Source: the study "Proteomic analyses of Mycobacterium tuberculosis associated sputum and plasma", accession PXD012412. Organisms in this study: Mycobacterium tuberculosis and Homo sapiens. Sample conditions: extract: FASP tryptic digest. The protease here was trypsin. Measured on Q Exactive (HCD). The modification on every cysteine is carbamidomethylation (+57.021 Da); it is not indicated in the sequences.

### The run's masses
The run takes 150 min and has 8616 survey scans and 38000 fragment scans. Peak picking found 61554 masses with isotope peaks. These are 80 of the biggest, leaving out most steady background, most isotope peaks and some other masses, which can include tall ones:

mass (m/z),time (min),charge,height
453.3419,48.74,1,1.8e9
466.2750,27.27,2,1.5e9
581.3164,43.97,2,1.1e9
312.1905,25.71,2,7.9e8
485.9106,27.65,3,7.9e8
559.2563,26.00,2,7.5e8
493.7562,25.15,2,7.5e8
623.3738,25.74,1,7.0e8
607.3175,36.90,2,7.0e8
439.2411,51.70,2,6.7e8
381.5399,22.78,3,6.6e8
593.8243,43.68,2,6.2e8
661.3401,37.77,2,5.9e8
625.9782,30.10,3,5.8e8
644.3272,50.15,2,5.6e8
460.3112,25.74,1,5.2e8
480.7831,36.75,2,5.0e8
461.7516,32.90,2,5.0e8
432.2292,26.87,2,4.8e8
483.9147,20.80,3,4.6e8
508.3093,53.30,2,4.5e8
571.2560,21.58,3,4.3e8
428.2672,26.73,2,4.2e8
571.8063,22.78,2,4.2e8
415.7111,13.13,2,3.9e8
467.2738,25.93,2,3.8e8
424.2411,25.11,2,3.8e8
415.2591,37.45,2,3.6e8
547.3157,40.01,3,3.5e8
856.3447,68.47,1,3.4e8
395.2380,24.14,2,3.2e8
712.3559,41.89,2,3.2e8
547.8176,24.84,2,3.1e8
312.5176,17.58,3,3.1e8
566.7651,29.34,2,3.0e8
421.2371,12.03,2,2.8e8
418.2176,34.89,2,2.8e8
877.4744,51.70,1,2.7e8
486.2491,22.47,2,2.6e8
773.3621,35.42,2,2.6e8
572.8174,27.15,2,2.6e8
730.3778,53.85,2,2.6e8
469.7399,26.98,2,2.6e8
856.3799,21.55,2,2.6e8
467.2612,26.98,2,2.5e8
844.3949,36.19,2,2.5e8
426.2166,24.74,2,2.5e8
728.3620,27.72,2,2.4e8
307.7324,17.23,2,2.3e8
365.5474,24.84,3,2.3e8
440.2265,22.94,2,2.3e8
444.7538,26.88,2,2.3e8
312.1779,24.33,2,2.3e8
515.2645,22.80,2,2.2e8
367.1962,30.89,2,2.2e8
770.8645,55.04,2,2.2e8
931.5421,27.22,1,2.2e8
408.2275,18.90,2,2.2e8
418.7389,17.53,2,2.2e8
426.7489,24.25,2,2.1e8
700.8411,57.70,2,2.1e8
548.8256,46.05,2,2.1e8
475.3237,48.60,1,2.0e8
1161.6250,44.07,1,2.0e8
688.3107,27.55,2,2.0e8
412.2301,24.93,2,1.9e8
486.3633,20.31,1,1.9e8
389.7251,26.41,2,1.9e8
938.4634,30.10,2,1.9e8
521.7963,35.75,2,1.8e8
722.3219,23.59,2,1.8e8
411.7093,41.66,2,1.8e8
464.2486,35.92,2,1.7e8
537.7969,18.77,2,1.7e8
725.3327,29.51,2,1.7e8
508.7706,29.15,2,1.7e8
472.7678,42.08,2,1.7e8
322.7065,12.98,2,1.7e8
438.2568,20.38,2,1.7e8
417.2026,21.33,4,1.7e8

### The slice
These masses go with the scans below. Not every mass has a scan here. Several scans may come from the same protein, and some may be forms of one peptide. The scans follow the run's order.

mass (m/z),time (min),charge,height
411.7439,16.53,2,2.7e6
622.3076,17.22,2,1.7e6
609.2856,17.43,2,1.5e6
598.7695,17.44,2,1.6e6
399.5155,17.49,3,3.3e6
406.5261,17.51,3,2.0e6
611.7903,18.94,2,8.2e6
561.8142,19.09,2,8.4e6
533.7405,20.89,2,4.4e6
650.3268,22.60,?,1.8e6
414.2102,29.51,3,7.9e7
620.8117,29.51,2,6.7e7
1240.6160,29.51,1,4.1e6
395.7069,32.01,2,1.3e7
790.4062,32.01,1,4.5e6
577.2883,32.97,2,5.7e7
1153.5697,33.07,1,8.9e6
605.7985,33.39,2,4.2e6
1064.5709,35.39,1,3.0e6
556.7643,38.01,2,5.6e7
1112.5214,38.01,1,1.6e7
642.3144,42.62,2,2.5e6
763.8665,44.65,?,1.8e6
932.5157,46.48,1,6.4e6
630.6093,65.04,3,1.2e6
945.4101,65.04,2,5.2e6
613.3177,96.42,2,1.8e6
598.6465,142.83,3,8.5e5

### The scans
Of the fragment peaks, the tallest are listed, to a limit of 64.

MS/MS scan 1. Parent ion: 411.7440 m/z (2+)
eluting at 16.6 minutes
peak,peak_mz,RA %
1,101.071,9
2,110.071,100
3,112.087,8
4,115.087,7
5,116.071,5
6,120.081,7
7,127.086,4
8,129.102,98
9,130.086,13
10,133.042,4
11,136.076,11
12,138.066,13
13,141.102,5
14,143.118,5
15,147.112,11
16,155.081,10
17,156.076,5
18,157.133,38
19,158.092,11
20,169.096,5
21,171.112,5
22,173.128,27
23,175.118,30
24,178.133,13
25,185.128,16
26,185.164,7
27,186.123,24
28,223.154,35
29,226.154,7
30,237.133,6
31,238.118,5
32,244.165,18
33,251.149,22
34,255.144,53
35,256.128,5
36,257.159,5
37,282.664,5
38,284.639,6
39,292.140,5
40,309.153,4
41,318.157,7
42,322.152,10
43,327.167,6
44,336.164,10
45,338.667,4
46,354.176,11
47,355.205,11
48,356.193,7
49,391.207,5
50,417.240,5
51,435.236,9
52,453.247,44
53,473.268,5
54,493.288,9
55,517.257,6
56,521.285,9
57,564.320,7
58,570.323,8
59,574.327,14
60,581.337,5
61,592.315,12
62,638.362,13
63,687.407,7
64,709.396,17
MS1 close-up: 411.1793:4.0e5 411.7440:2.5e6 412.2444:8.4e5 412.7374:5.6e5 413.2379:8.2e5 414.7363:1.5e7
Assignment: LAGKPTHV (confidence 0.99)
From: Isoform 1 of Immunoglobulin heavy constant alpha 1 (IGHA1, P01876-1) (or a close relative)
Interpreted peaks: {"110.071": "imm H", "157.133": "a2", "185.128": "b2", "237.133": "y2-H2O", "255.144": "y2", "257.159": "internal AGK", "282.664": "y5-NH3++", "318.157": "internal PTH-H2O", "336.164": "internal PTH", "355.205": "y7++", "356.193": "y3", "435.236": "y4-H2O", "453.247": "y4", "564.320": "y5-NH3", "581.337": "y5", "638.362": "y6", "709.396": "y7"}

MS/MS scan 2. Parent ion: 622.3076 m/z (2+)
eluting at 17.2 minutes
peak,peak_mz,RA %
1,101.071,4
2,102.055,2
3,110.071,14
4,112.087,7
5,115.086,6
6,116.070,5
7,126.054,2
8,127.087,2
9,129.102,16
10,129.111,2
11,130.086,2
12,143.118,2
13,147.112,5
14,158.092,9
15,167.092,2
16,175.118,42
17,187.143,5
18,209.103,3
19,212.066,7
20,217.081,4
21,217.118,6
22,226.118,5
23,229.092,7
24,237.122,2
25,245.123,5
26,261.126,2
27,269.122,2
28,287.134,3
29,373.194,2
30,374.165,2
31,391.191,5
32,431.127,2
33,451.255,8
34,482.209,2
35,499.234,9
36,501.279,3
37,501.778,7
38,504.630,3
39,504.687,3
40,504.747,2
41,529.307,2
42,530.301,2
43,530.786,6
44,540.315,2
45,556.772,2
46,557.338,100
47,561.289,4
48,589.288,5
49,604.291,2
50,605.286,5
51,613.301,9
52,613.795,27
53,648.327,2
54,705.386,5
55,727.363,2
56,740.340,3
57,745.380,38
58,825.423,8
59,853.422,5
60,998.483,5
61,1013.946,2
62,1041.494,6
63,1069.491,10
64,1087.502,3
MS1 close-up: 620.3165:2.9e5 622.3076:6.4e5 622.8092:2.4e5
Assignment: NNNRPSGISER (confidence 0.99)
From: Immunoglobulin lambda variable 10-54 (IGLV10-54, A0A075B6I4)
Interpreted peaks: {"102.055": "imm E", "112.087": "imm R-NH3", "158.092": "y1-NH3", "175.118": "y1", "212.066": "b2-NH3", "217.081": "internal SE", "229.092": "b2", "287.134": "y2-NH3", "373.194": "y7++", "374.165": "y3-NH3", "391.191": "y3", "482.209": "b4-NH3", "499.234": "b4", "556.772": "y10-NH3++", "613.301": "p-H2O++", "613.795": "p-NH3++", "648.327": "y6", "727.363": "y7-H2O", "740.340": "b7", "745.380": "y7", "825.423": "a8", "853.422": "b8", "1069.491": "b10"}

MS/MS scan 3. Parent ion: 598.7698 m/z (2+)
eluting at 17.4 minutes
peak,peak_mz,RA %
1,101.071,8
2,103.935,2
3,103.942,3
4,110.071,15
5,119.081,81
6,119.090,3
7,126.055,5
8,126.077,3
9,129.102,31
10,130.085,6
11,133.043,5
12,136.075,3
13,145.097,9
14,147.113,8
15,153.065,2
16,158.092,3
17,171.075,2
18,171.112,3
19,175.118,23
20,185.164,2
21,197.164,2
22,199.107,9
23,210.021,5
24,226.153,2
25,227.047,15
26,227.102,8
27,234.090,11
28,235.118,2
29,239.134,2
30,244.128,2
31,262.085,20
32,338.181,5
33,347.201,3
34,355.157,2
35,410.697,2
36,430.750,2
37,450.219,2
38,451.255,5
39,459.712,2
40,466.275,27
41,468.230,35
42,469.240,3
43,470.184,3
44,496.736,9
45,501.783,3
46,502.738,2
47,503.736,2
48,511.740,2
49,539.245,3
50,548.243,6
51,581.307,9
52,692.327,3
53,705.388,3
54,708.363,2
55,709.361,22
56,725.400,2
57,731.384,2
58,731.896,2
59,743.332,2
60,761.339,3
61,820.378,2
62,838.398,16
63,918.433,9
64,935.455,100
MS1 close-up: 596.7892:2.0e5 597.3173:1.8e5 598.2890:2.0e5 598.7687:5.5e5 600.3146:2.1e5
Assignment: TCPEQDKYR (confidence 0.99)
From: Myeloperoxidase (MPO, P05164)
Interpreted peaks: {"101.071": "imm Q", "133.043": "imm C(cam)", "136.075": "imm Y", "158.092": "y1-NH3", "175.118": "y1", "199.107": "internal PE-CO", "227.102": "internal PE", "234.090": "a2", "244.128": "internal DK", "262.085": "b2", "338.181": "y2", "355.157": "internal PEQ", "410.697": "y6-H2O++", "466.275": "y3", "468.230": "y7++", "470.184": "internal PEQD", "539.245": "y8-H2O++", "548.243": "y8++", "581.307": "y4", "692.327": "y5-NH3", "709.361": "y5", "761.339": "internal PEQDKY", "838.398": "y6", "918.433": "y7-NH3", "935.455": "y7"}

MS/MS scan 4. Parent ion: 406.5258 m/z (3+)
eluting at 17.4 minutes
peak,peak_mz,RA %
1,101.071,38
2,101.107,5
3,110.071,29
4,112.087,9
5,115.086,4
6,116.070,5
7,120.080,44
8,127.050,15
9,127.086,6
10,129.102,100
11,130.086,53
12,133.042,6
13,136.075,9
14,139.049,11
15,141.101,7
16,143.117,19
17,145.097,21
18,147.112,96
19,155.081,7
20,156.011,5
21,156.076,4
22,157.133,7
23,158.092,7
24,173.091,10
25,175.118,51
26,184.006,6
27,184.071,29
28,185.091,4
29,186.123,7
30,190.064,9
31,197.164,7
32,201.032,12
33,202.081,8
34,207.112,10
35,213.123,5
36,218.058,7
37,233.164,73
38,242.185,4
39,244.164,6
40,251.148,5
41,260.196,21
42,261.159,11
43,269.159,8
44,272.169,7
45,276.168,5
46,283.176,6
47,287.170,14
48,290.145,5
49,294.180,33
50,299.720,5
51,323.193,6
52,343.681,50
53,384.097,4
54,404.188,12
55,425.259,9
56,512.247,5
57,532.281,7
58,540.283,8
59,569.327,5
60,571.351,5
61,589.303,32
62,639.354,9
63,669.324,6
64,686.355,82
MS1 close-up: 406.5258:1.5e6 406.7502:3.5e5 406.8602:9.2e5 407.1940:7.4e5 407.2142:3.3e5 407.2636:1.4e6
Assignment: GCGSGLPGKNDR (confidence 0.99)
From: Ly6/PLAUR domain-containing protein 3 (LYPD3, O95274)
Interpreted peaks: {"101.107": "imm K", "112.087": "imm R-NH3", "133.042": "imm C(cam)", "158.092": "y1-NH3", "175.118": "y1", "184.071": "internal GSG-H2O", "190.064": "a2", "202.081": "internal GSG", "218.058": "b2", "283.176": "internal PGK", "290.145": "y2", "343.681": "y6++", "404.188": "y3", "512.247": "internal PGKND", "532.281": "y4", "589.303": "y5", "669.324": "y6-NH3", "686.355": "y6"}

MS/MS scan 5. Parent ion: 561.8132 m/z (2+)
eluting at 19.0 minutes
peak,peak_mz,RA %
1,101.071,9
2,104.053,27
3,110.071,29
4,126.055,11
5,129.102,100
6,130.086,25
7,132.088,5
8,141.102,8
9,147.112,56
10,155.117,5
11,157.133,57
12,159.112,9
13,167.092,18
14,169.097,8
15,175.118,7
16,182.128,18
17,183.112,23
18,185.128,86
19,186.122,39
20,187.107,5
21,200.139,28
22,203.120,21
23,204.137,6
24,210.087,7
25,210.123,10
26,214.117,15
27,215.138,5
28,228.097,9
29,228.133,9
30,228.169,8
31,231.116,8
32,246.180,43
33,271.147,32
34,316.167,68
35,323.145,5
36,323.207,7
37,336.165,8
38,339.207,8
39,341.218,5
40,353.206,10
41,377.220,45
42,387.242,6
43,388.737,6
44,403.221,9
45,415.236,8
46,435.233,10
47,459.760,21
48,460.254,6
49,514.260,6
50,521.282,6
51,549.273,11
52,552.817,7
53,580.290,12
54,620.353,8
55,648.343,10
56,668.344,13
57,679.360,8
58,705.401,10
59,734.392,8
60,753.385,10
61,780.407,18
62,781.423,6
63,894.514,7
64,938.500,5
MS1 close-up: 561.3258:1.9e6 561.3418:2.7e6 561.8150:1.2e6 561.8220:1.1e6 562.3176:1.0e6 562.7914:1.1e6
Assignment: LAGKPTHVNVS (confidence 0.30)
From: Isoform 1 of Immunoglobulin heavy constant alpha 1 (IGHA1, P01876-1) (or a close relative), if the peptide is right
Interpreted peaks: {"110.071": "imm H", "157.133": "a2", "185.128": "b2", "187.107": "y2-H2O", "336.165": "internal PTH", "353.206": "b7++", "435.233": "internal PTHV", "459.760": "b9++", "549.273": "internal PTHVN", "648.343": "internal PTHVNV", "705.401": "b7", "753.385": "y7", "938.500": "y9"}

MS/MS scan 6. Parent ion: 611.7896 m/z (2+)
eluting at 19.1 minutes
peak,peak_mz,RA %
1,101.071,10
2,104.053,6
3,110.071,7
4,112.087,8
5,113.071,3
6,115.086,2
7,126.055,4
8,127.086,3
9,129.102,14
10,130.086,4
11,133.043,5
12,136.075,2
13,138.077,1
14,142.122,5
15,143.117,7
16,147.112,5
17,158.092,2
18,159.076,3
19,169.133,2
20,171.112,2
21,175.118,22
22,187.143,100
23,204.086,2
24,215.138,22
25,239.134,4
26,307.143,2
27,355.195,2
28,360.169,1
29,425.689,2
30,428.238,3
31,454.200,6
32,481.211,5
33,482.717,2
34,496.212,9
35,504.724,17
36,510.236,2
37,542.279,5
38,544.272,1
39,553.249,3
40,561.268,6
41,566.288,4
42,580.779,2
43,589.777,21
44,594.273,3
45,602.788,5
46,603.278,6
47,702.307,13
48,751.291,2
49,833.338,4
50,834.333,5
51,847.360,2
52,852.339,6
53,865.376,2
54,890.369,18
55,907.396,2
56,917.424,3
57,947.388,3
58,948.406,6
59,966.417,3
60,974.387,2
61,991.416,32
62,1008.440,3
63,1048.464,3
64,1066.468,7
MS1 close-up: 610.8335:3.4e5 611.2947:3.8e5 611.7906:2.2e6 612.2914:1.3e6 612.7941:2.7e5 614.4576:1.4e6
Assignment: TITGMCNNRR (confidence 0.99)
From: Myeloperoxidase (MPO, P05164)
Interpreted peaks: {"104.053": "imm M", "112.087": "imm R-NH3", "133.043": "imm C(cam)", "158.092": "y1-NH3", "159.076": "internal TG", "175.118": "y1", "187.143": "a2", "215.138": "b2", "355.195": "b4-H2O", "360.169": "y5++", "425.689": "y6++", "428.238": "y3-NH3", "454.200": "y7++", "496.212": "y8-NH3++", "504.724": "y8++", "542.279": "y4-NH3", "561.268": "y9++", "602.788": "p-H2O++", "603.278": "p-NH3++", "702.307": "y5-NH3", "833.338": "y6-NH3", "890.369": "y7-NH3", "907.396": "y7", "991.416": "y8-NH3", "1008.440": "y8", "1048.464": "b9"}

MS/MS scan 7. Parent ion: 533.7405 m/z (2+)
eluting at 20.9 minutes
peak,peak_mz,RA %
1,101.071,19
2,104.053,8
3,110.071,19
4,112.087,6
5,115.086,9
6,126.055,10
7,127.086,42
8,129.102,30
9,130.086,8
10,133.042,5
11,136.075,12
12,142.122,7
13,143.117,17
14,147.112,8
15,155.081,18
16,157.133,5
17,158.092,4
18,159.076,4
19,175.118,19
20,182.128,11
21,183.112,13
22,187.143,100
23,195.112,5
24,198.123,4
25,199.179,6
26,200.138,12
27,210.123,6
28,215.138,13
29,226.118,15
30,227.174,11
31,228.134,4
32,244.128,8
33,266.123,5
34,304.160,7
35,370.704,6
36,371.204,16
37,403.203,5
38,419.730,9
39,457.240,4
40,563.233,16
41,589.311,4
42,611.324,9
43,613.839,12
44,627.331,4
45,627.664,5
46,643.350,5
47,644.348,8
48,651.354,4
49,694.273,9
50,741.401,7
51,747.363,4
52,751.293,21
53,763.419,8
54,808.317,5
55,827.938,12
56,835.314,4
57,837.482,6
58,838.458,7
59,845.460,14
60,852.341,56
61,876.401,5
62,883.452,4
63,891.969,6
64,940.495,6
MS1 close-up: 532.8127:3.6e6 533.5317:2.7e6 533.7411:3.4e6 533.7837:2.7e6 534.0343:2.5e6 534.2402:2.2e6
Relative to scan 6, this peptide measures about 156.10 Da lighter. Recurring here: that scan's b2 and y1. Shifted by that mass: scan 6's y7 to 751.293 (y6 here), y8 to 852.341 (y7 here).
Assignment: TITGMCNNR (confidence 0.99)
From: Myeloperoxidase (MPO, P05164)
Interpreted peaks: {"104.053": "imm M", "112.087": "imm R-NH3", "133.042": "imm C(cam)", "158.092": "y1-NH3", "175.118": "y1", "187.143": "a2", "215.138": "b2", "403.203": "y3", "563.233": "y4", "694.273": "y5", "751.293": "y6", "835.314": "y7-NH3", "852.341": "y7"}

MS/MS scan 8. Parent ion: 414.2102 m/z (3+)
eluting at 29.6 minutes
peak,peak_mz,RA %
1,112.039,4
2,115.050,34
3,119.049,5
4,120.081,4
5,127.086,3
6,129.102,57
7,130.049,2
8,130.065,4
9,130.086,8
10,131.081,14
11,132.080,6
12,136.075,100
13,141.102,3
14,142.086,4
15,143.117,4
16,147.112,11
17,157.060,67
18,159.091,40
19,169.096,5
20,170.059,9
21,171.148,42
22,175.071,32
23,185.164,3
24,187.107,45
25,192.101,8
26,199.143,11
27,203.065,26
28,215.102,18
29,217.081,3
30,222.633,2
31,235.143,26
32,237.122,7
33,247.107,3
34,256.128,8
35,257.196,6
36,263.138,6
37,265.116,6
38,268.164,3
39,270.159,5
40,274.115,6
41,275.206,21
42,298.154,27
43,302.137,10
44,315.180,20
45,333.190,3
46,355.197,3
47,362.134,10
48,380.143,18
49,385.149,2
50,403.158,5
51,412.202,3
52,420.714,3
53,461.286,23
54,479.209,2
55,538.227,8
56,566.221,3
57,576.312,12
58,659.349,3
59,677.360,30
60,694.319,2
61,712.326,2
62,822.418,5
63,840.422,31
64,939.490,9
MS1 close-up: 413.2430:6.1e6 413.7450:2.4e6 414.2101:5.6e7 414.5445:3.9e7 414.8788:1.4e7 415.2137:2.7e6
Assignment: SDVVYTDWKK (confidence 0.99)
From: Alpha-1-acid glycoprotein 1 (ORM1, P02763)
Interpreted peaks: {"129.102": "y1-H2O", "130.086": "y1-NH3", "136.075": "imm Y", "147.112": "y1", "159.091": "imm W", "171.148": "internal VV-CO", "175.071": "a2", "187.107": "internal DV-CO", "199.143": "internal VV", "203.065": "b2", "215.102": "internal DV", "217.081": "internal TD", "222.633": "y3-NH3++", "235.143": "internal VY-CO", "237.122": "internal YT-CO", "247.107": "internal YT-H2O", "257.196": "y2-H2O", "263.138": "internal VY", "265.116": "internal YT", "275.206": "y2", "302.137": "b3", "315.180": "internal WK", "362.134": "internal YTD-H2O", "380.143": "internal YTD", "385.149": "internal TDW-H2O", "403.158": "internal TDW", "412.202": "y6-NH3++", "420.714": "y6++", "461.286": "y3", "479.209": "internal VYTD", "566.221": "internal YTDW", "576.312": "y4", "659.349": "y5-H2O", "677.360": "y5", "822.418": "y6-H2O", "840.422": "y6", "939.490": "y7"}

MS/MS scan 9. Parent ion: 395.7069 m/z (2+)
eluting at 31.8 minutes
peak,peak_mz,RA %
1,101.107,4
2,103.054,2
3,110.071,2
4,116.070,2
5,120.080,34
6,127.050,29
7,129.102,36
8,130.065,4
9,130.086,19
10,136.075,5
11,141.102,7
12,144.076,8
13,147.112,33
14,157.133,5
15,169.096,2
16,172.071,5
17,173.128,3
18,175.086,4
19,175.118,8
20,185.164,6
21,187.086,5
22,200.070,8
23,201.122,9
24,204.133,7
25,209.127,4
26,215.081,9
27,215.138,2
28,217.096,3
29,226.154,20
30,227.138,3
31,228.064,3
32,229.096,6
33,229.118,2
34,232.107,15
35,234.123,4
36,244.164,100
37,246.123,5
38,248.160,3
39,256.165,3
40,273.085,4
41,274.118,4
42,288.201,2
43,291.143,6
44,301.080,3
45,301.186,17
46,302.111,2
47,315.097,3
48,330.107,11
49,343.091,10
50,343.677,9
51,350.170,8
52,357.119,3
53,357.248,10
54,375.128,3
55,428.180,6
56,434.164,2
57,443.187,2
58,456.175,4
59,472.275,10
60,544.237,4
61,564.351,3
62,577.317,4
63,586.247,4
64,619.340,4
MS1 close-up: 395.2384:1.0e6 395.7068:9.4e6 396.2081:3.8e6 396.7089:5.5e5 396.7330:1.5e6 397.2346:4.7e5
Assignment: NFDIGPK (confidence 0.85)
From: Collagen alpha-1(XXI) chain (COL21A1, Q96P44)
Interpreted peaks: {"101.107": "imm K", "120.080": "imm F", "129.102": "y1-H2O", "130.086": "y1-NH3", "147.112": "y1", "226.154": "y2-H2O", "227.138": "y2-NH3", "234.123": "a2", "244.164": "y2", "301.186": "y3"}

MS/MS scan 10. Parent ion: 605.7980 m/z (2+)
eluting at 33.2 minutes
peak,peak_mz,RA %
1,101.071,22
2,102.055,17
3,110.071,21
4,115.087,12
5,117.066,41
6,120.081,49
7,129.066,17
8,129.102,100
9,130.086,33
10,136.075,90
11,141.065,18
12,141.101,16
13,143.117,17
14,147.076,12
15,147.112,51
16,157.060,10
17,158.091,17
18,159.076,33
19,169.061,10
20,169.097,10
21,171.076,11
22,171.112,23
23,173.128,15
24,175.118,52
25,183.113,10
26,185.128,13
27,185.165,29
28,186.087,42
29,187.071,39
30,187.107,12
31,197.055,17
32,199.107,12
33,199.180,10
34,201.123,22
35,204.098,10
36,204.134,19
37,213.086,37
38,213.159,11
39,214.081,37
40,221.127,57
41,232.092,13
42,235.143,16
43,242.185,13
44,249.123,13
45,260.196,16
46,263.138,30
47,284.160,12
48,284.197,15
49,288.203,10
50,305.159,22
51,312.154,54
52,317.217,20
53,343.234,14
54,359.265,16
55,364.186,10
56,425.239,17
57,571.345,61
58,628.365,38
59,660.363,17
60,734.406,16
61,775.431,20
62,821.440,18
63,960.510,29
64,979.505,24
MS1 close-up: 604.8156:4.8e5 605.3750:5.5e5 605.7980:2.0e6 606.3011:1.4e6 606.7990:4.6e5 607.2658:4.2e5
Assignment: not identified

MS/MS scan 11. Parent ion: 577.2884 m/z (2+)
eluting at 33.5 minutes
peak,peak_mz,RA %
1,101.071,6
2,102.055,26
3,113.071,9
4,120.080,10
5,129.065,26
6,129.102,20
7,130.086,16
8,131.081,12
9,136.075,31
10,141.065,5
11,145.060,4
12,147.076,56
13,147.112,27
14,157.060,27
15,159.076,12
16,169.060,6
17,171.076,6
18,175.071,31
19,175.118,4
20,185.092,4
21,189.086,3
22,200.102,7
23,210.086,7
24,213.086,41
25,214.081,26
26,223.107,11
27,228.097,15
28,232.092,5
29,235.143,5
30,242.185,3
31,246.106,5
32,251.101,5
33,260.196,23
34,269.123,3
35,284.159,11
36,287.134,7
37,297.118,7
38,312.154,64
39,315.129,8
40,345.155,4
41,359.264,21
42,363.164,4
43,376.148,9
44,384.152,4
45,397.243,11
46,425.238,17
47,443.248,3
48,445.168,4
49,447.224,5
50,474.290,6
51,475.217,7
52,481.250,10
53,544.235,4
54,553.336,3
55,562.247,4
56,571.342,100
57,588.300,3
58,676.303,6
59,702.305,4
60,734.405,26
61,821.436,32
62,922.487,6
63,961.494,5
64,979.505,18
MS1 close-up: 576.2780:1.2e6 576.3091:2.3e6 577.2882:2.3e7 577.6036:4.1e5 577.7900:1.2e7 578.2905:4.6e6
Assignment: SSGTSYPDVLK (confidence 0.99)
From: Serine protease 1 (PRSS1, P00760, Bos taurus), a common contaminant
Interpreted peaks: {"129.102": "y1-H2O", "130.086": "y1-NH3", "131.081": "internal GT-CO", "136.075": "imm Y", "141.065": "internal GT-H2O", "145.060": "internal SG", "147.076": "a2", "147.112": "y1", "157.060": "b2-H2O", "159.076": "internal GT", "171.076": "internal TS-H2O", "175.071": "b2", "185.092": "internal PD-CO", "189.086": "internal TS", "213.086": "internal PD", "214.081": "b3-H2O", "223.107": "internal SY-CO", "228.097": "internal SGT-H2O", "232.092": "b3", "242.185": "y2-H2O", "246.106": "internal SGT", "251.101": "internal SY", "260.196": "y2", "312.154": "internal PDV", "315.129": "b4-H2O", "359.264": "y3", "376.148": "internal YPD", "425.238": "internal PDVL", "474.290": "y4", "475.217": "internal YPDV", "481.250": "y9-H2O++", "553.336": "y5-H2O", "571.342": "y5", "734.405": "y6", "821.436": "y7", "922.487": "y8", "961.494": "y9-H2O", "979.505": "y9"}

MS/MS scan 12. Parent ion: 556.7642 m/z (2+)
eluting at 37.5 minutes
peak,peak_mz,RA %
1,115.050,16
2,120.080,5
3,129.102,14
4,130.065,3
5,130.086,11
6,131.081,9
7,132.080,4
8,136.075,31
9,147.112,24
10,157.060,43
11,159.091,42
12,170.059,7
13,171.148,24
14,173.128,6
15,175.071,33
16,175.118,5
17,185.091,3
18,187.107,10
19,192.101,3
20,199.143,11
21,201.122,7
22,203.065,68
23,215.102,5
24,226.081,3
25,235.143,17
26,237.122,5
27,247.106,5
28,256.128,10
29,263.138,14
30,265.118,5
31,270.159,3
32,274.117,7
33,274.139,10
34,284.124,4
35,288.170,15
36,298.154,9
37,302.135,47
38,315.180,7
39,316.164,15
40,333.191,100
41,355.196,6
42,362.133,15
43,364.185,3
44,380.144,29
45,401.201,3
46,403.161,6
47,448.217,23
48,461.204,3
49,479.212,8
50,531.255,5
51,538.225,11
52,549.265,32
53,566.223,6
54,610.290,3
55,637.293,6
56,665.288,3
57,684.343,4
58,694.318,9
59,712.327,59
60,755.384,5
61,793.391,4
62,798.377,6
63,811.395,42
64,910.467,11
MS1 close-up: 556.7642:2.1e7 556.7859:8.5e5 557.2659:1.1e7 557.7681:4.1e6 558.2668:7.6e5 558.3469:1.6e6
Relative to scan 8, the neutral mass is about 128.09 Da lighter. Shared peaks include scan 8's b2, b3 and y1. Moved by the same mass: that scan's y3 to 333.191 (y2 here), y4 to 448.217 (y3 here), y5 to 549.265 (y4 here), y6 to 712.327 (y5 here), y7 to 811.395 (y6 here).
Assignment: SDVVYTDWK (confidence 0.99)
From: Alpha-1-acid glycoprotein 1 (ORM1, P02763)
Interpreted peaks: {"129.102": "y1-H2O", "130.086": "y1-NH3", "136.075": "imm Y", "147.112": "y1", "159.091": "imm W", "171.148": "internal VV-CO", "175.071": "a2", "187.107": "internal DV-CO", "199.143": "internal VV", "203.065": "b2", "215.102": "internal DV", "235.143": "internal VY-CO", "237.122": "internal YT-CO", "247.106": "internal YT-H2O", "263.138": "internal VY", "265.118": "internal YT", "274.139": "a3", "284.124": "b3-H2O", "302.135": "b3", "315.180": "y2-H2O", "316.164": "y2-NH3", "333.191": "y2", "362.133": "internal YTD-H2O", "364.185": "internal VYT", "380.144": "internal YTD", "401.201": "b4", "403.161": "internal TDW", "448.217": "y3", "479.212": "internal VYTD", "531.255": "y4-H2O", "549.265": "y4", "566.223": "internal YTDW", "694.318": "y5-H2O", "712.327": "y5", "793.391": "y6-H2O", "811.395": "y6", "910.467": "y7"}

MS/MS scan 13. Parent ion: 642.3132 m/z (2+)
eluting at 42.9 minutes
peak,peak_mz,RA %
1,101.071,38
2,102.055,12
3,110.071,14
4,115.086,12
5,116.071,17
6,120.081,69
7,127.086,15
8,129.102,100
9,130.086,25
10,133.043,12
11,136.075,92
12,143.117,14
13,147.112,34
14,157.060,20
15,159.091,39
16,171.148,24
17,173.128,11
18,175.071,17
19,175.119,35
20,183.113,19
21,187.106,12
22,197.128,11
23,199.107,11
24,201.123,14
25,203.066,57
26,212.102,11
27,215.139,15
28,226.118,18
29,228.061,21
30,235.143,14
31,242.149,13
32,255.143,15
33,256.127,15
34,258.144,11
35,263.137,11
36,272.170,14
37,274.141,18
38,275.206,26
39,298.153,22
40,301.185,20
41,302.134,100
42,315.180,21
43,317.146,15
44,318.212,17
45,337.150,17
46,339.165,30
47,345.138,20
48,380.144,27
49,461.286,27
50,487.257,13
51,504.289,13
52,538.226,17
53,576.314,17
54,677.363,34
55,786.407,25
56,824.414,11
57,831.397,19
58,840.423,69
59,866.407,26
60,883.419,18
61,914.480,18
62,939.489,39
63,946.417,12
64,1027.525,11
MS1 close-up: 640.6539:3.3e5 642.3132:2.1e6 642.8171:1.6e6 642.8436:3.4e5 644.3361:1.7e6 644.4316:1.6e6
Assignment: unidentified

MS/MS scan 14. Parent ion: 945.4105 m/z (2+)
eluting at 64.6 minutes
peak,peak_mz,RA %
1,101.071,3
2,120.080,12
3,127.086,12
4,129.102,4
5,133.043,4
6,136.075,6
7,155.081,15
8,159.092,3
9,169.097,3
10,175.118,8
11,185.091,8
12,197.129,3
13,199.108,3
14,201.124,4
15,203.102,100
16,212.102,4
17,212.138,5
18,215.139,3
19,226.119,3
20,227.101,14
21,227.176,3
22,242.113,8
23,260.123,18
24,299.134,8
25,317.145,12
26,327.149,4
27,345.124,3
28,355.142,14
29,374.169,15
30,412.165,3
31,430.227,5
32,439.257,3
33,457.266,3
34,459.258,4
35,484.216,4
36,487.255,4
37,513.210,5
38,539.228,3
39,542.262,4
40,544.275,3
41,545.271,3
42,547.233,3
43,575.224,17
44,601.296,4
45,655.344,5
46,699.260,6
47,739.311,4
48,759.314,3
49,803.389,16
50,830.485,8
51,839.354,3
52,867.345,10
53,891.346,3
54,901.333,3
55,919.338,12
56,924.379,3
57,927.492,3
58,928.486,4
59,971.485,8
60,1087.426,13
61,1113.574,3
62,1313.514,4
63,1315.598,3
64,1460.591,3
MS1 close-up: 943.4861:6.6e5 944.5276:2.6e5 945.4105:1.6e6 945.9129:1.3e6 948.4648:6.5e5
Assignment: YGPPCPSCPAPEFLGGPS (confidence 0.99)
From: Immunoglobulin heavy constant gamma 4 (IGHG4, P01861)
Interpreted peaks: {"120.080": "imm F", "127.086": "internal GP-CO", "133.043": "imm C(cam)", "136.075": "imm Y", "155.081": "internal GP", "169.097": "internal PA", "185.091": "y2-H2O", "199.108": "internal PE-CO", "203.102": "y2", "212.102": "internal GGP", "227.101": "internal PE", "242.113": "y3-H2O", "260.123": "y3", "299.134": "y4-H2O", "317.145": "y4", "345.124": "internal CPS", "355.142": "internal PPC", "374.169": "internal PEF", "412.165": "internal GPPC", "430.227": "y5", "487.255": "internal PEFL", "513.210": "internal PSCPA", "539.228": "internal PPCPS", "542.262": "internal PAPEF", "544.275": "internal PEFLG", "547.233": "a5", "575.224": "b5", "601.296": "internal PEFLGG", "655.344": "internal PAPEFL", "699.260": "internal PPCPSC", "759.314": "b7", "803.389": "y8", "891.346": "a8", "901.333": "b8-H2O", "919.338": "b8", "971.485": "y10", "1087.426": "b10", "1313.514": "b12", "1315.598": "y13", "1460.591": "b13"}

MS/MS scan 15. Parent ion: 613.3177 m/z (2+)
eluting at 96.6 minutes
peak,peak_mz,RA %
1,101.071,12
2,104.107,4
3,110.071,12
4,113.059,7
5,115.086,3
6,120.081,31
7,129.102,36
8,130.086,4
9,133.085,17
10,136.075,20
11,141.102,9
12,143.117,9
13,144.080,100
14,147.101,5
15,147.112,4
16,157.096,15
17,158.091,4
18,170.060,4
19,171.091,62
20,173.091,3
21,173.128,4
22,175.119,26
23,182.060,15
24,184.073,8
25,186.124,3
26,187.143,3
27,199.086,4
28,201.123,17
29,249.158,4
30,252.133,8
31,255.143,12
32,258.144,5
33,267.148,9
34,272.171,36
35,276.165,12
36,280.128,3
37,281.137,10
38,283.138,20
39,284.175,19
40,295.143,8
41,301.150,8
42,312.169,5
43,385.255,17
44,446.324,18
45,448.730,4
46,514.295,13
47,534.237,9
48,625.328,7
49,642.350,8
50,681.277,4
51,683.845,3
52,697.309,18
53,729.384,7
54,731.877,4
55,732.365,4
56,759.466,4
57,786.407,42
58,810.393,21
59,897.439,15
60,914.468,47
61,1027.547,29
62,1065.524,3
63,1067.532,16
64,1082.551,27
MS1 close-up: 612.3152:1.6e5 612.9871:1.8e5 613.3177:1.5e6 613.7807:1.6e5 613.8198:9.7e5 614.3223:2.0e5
Assignment: none found

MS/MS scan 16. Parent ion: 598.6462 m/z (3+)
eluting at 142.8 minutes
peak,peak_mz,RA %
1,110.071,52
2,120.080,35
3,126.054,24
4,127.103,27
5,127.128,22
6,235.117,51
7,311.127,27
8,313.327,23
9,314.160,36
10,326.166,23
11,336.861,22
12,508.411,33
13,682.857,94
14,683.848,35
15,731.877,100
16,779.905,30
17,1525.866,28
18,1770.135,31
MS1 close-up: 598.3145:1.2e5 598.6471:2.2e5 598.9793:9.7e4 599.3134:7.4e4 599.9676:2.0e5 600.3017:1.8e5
Assignment: HPPPPPFQNQQRPPR selected as M+1 (confidence 0.30); or TVQ(deam)VIM(ox)ETRQVAWSK selected as M+1 (confidence 0.15)
From: Proline-rich protein 4 (PRR4, Q16378), if the peptide is right
Interpreted peaks under the best match: {"110.071": "imm H", "120.080": "imm F", "235.117": "b2", "314.160": "b3-H2O", "682.857": "y11++", "779.905": "y13++"}

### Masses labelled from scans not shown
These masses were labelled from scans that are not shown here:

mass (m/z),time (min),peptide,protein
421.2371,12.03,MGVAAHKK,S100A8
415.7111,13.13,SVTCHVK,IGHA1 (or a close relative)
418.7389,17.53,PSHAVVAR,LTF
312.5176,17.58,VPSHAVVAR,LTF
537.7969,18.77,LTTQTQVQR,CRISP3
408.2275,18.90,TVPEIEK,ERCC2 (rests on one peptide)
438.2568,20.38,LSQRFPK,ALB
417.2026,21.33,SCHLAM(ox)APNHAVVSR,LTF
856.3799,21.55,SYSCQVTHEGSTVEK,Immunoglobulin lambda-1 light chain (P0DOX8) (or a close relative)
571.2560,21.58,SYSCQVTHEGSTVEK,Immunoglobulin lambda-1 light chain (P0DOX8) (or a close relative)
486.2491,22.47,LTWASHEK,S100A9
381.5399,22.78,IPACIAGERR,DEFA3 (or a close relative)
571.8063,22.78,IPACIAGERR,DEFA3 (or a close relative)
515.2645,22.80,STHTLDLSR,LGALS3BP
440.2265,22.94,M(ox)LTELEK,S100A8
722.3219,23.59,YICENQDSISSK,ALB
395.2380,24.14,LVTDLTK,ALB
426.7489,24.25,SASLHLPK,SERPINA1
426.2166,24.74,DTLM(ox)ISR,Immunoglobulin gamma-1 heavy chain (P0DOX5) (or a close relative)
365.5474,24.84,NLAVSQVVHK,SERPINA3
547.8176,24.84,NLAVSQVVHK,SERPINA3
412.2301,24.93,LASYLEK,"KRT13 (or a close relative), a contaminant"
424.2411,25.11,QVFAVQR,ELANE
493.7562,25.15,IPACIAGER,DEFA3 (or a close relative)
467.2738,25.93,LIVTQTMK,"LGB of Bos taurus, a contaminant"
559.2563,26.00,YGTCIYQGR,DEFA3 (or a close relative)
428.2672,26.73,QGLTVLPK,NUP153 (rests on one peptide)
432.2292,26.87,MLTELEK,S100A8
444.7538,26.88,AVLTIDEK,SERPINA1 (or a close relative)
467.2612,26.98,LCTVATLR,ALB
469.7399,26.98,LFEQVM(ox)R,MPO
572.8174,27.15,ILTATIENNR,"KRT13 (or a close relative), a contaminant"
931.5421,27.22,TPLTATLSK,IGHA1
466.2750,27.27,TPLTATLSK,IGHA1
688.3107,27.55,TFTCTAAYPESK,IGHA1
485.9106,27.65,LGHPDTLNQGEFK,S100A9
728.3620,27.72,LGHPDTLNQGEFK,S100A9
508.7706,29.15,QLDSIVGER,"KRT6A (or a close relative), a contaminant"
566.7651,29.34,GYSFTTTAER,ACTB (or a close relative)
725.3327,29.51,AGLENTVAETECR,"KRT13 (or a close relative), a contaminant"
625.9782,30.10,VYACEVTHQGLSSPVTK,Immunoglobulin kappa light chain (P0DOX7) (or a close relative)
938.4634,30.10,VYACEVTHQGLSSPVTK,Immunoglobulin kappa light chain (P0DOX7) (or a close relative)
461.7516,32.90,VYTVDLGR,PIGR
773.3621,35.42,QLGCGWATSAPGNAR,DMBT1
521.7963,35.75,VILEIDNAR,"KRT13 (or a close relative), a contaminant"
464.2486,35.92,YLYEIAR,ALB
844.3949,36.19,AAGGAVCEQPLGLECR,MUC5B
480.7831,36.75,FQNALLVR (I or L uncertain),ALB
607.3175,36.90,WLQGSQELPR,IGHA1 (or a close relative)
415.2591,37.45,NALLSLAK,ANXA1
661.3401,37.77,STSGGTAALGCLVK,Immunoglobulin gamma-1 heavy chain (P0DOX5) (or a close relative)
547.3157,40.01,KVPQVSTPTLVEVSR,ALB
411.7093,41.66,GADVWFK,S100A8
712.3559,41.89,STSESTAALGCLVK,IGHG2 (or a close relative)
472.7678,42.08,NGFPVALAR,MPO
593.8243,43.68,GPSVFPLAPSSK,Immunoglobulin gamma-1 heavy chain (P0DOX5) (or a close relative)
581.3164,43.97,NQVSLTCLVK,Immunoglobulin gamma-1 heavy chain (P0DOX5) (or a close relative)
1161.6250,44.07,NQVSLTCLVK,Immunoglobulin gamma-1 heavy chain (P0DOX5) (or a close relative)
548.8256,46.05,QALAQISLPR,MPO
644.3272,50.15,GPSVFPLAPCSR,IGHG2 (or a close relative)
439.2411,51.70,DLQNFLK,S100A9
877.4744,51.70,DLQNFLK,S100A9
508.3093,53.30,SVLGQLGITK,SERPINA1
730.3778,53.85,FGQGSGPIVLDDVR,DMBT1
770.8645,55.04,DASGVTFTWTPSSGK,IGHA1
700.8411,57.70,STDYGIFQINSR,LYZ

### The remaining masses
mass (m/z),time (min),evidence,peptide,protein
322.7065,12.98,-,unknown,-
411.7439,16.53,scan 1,LAGKPTHV,IGHA1 (or a close relative)
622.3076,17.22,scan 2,NNNRPSGISER,IGLV10-54
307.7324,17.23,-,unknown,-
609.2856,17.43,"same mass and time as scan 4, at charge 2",GCGSGLPGKNDR,LYPD3
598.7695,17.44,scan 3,TCPEQDKYR,MPO
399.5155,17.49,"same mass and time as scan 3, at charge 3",TCPEQDKYR,MPO
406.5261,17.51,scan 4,GCGSGLPGKNDR,LYPD3
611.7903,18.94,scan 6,TITGMCNNRR,MPO
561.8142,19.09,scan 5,LAGKPTHVNVS (only a guess),"IGHA1 (or a close relative), if the peptide is right"
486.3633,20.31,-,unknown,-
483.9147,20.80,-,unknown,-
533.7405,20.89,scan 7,TITGMCNNR,MPO
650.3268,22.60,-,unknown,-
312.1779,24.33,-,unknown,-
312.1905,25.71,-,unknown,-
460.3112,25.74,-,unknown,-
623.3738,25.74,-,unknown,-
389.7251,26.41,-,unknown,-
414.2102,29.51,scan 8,SDVVYTDWKK,ORM1
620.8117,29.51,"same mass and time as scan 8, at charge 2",SDVVYTDWKK,ORM1
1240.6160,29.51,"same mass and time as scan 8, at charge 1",SDVVYTDWKK,ORM1
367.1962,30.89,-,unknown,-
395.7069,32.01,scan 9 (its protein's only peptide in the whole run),NFDIGPK,COL21A1 (rests on one peptide)
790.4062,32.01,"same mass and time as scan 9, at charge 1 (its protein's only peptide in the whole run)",NFDIGPK,COL21A1 (rests on one peptide)
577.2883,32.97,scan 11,SSGTSYPDVLK,"PRSS1 of Bos taurus, a contaminant"
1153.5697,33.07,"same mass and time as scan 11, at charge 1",SSGTSYPDVLK,"PRSS1 of Bos taurus, a contaminant"
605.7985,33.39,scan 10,unknown,-
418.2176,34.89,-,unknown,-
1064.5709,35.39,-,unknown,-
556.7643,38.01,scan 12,SDVVYTDWK,ORM1
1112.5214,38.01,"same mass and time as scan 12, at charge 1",SDVVYTDWK,ORM1
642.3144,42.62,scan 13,unknown,-
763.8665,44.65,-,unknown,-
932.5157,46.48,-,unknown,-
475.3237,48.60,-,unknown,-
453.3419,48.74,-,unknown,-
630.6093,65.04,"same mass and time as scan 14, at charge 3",YGPPCPSCPAPEFLGGPS,IGHG4
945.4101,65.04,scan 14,YGPPCPSCPAPEFLGGPS,IGHG4
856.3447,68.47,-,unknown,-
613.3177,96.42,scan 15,unknown,-
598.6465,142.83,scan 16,HPPPPPFQNQQRPPR selected as M+1 (only a guess),"PRR4, if the peptide is right"

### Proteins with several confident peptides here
- Scans 3, 6 and 7: 3 peptides of Myeloperoxidase (MPO, P05164). These scans cover residues 166-184 of its 745 residues.
- Scans 8 and 12: 2 peptides of Alpha-1-acid glycoprotein 1 (ORM1, P02763). These scans cover residues 171-180 of its 201 residues.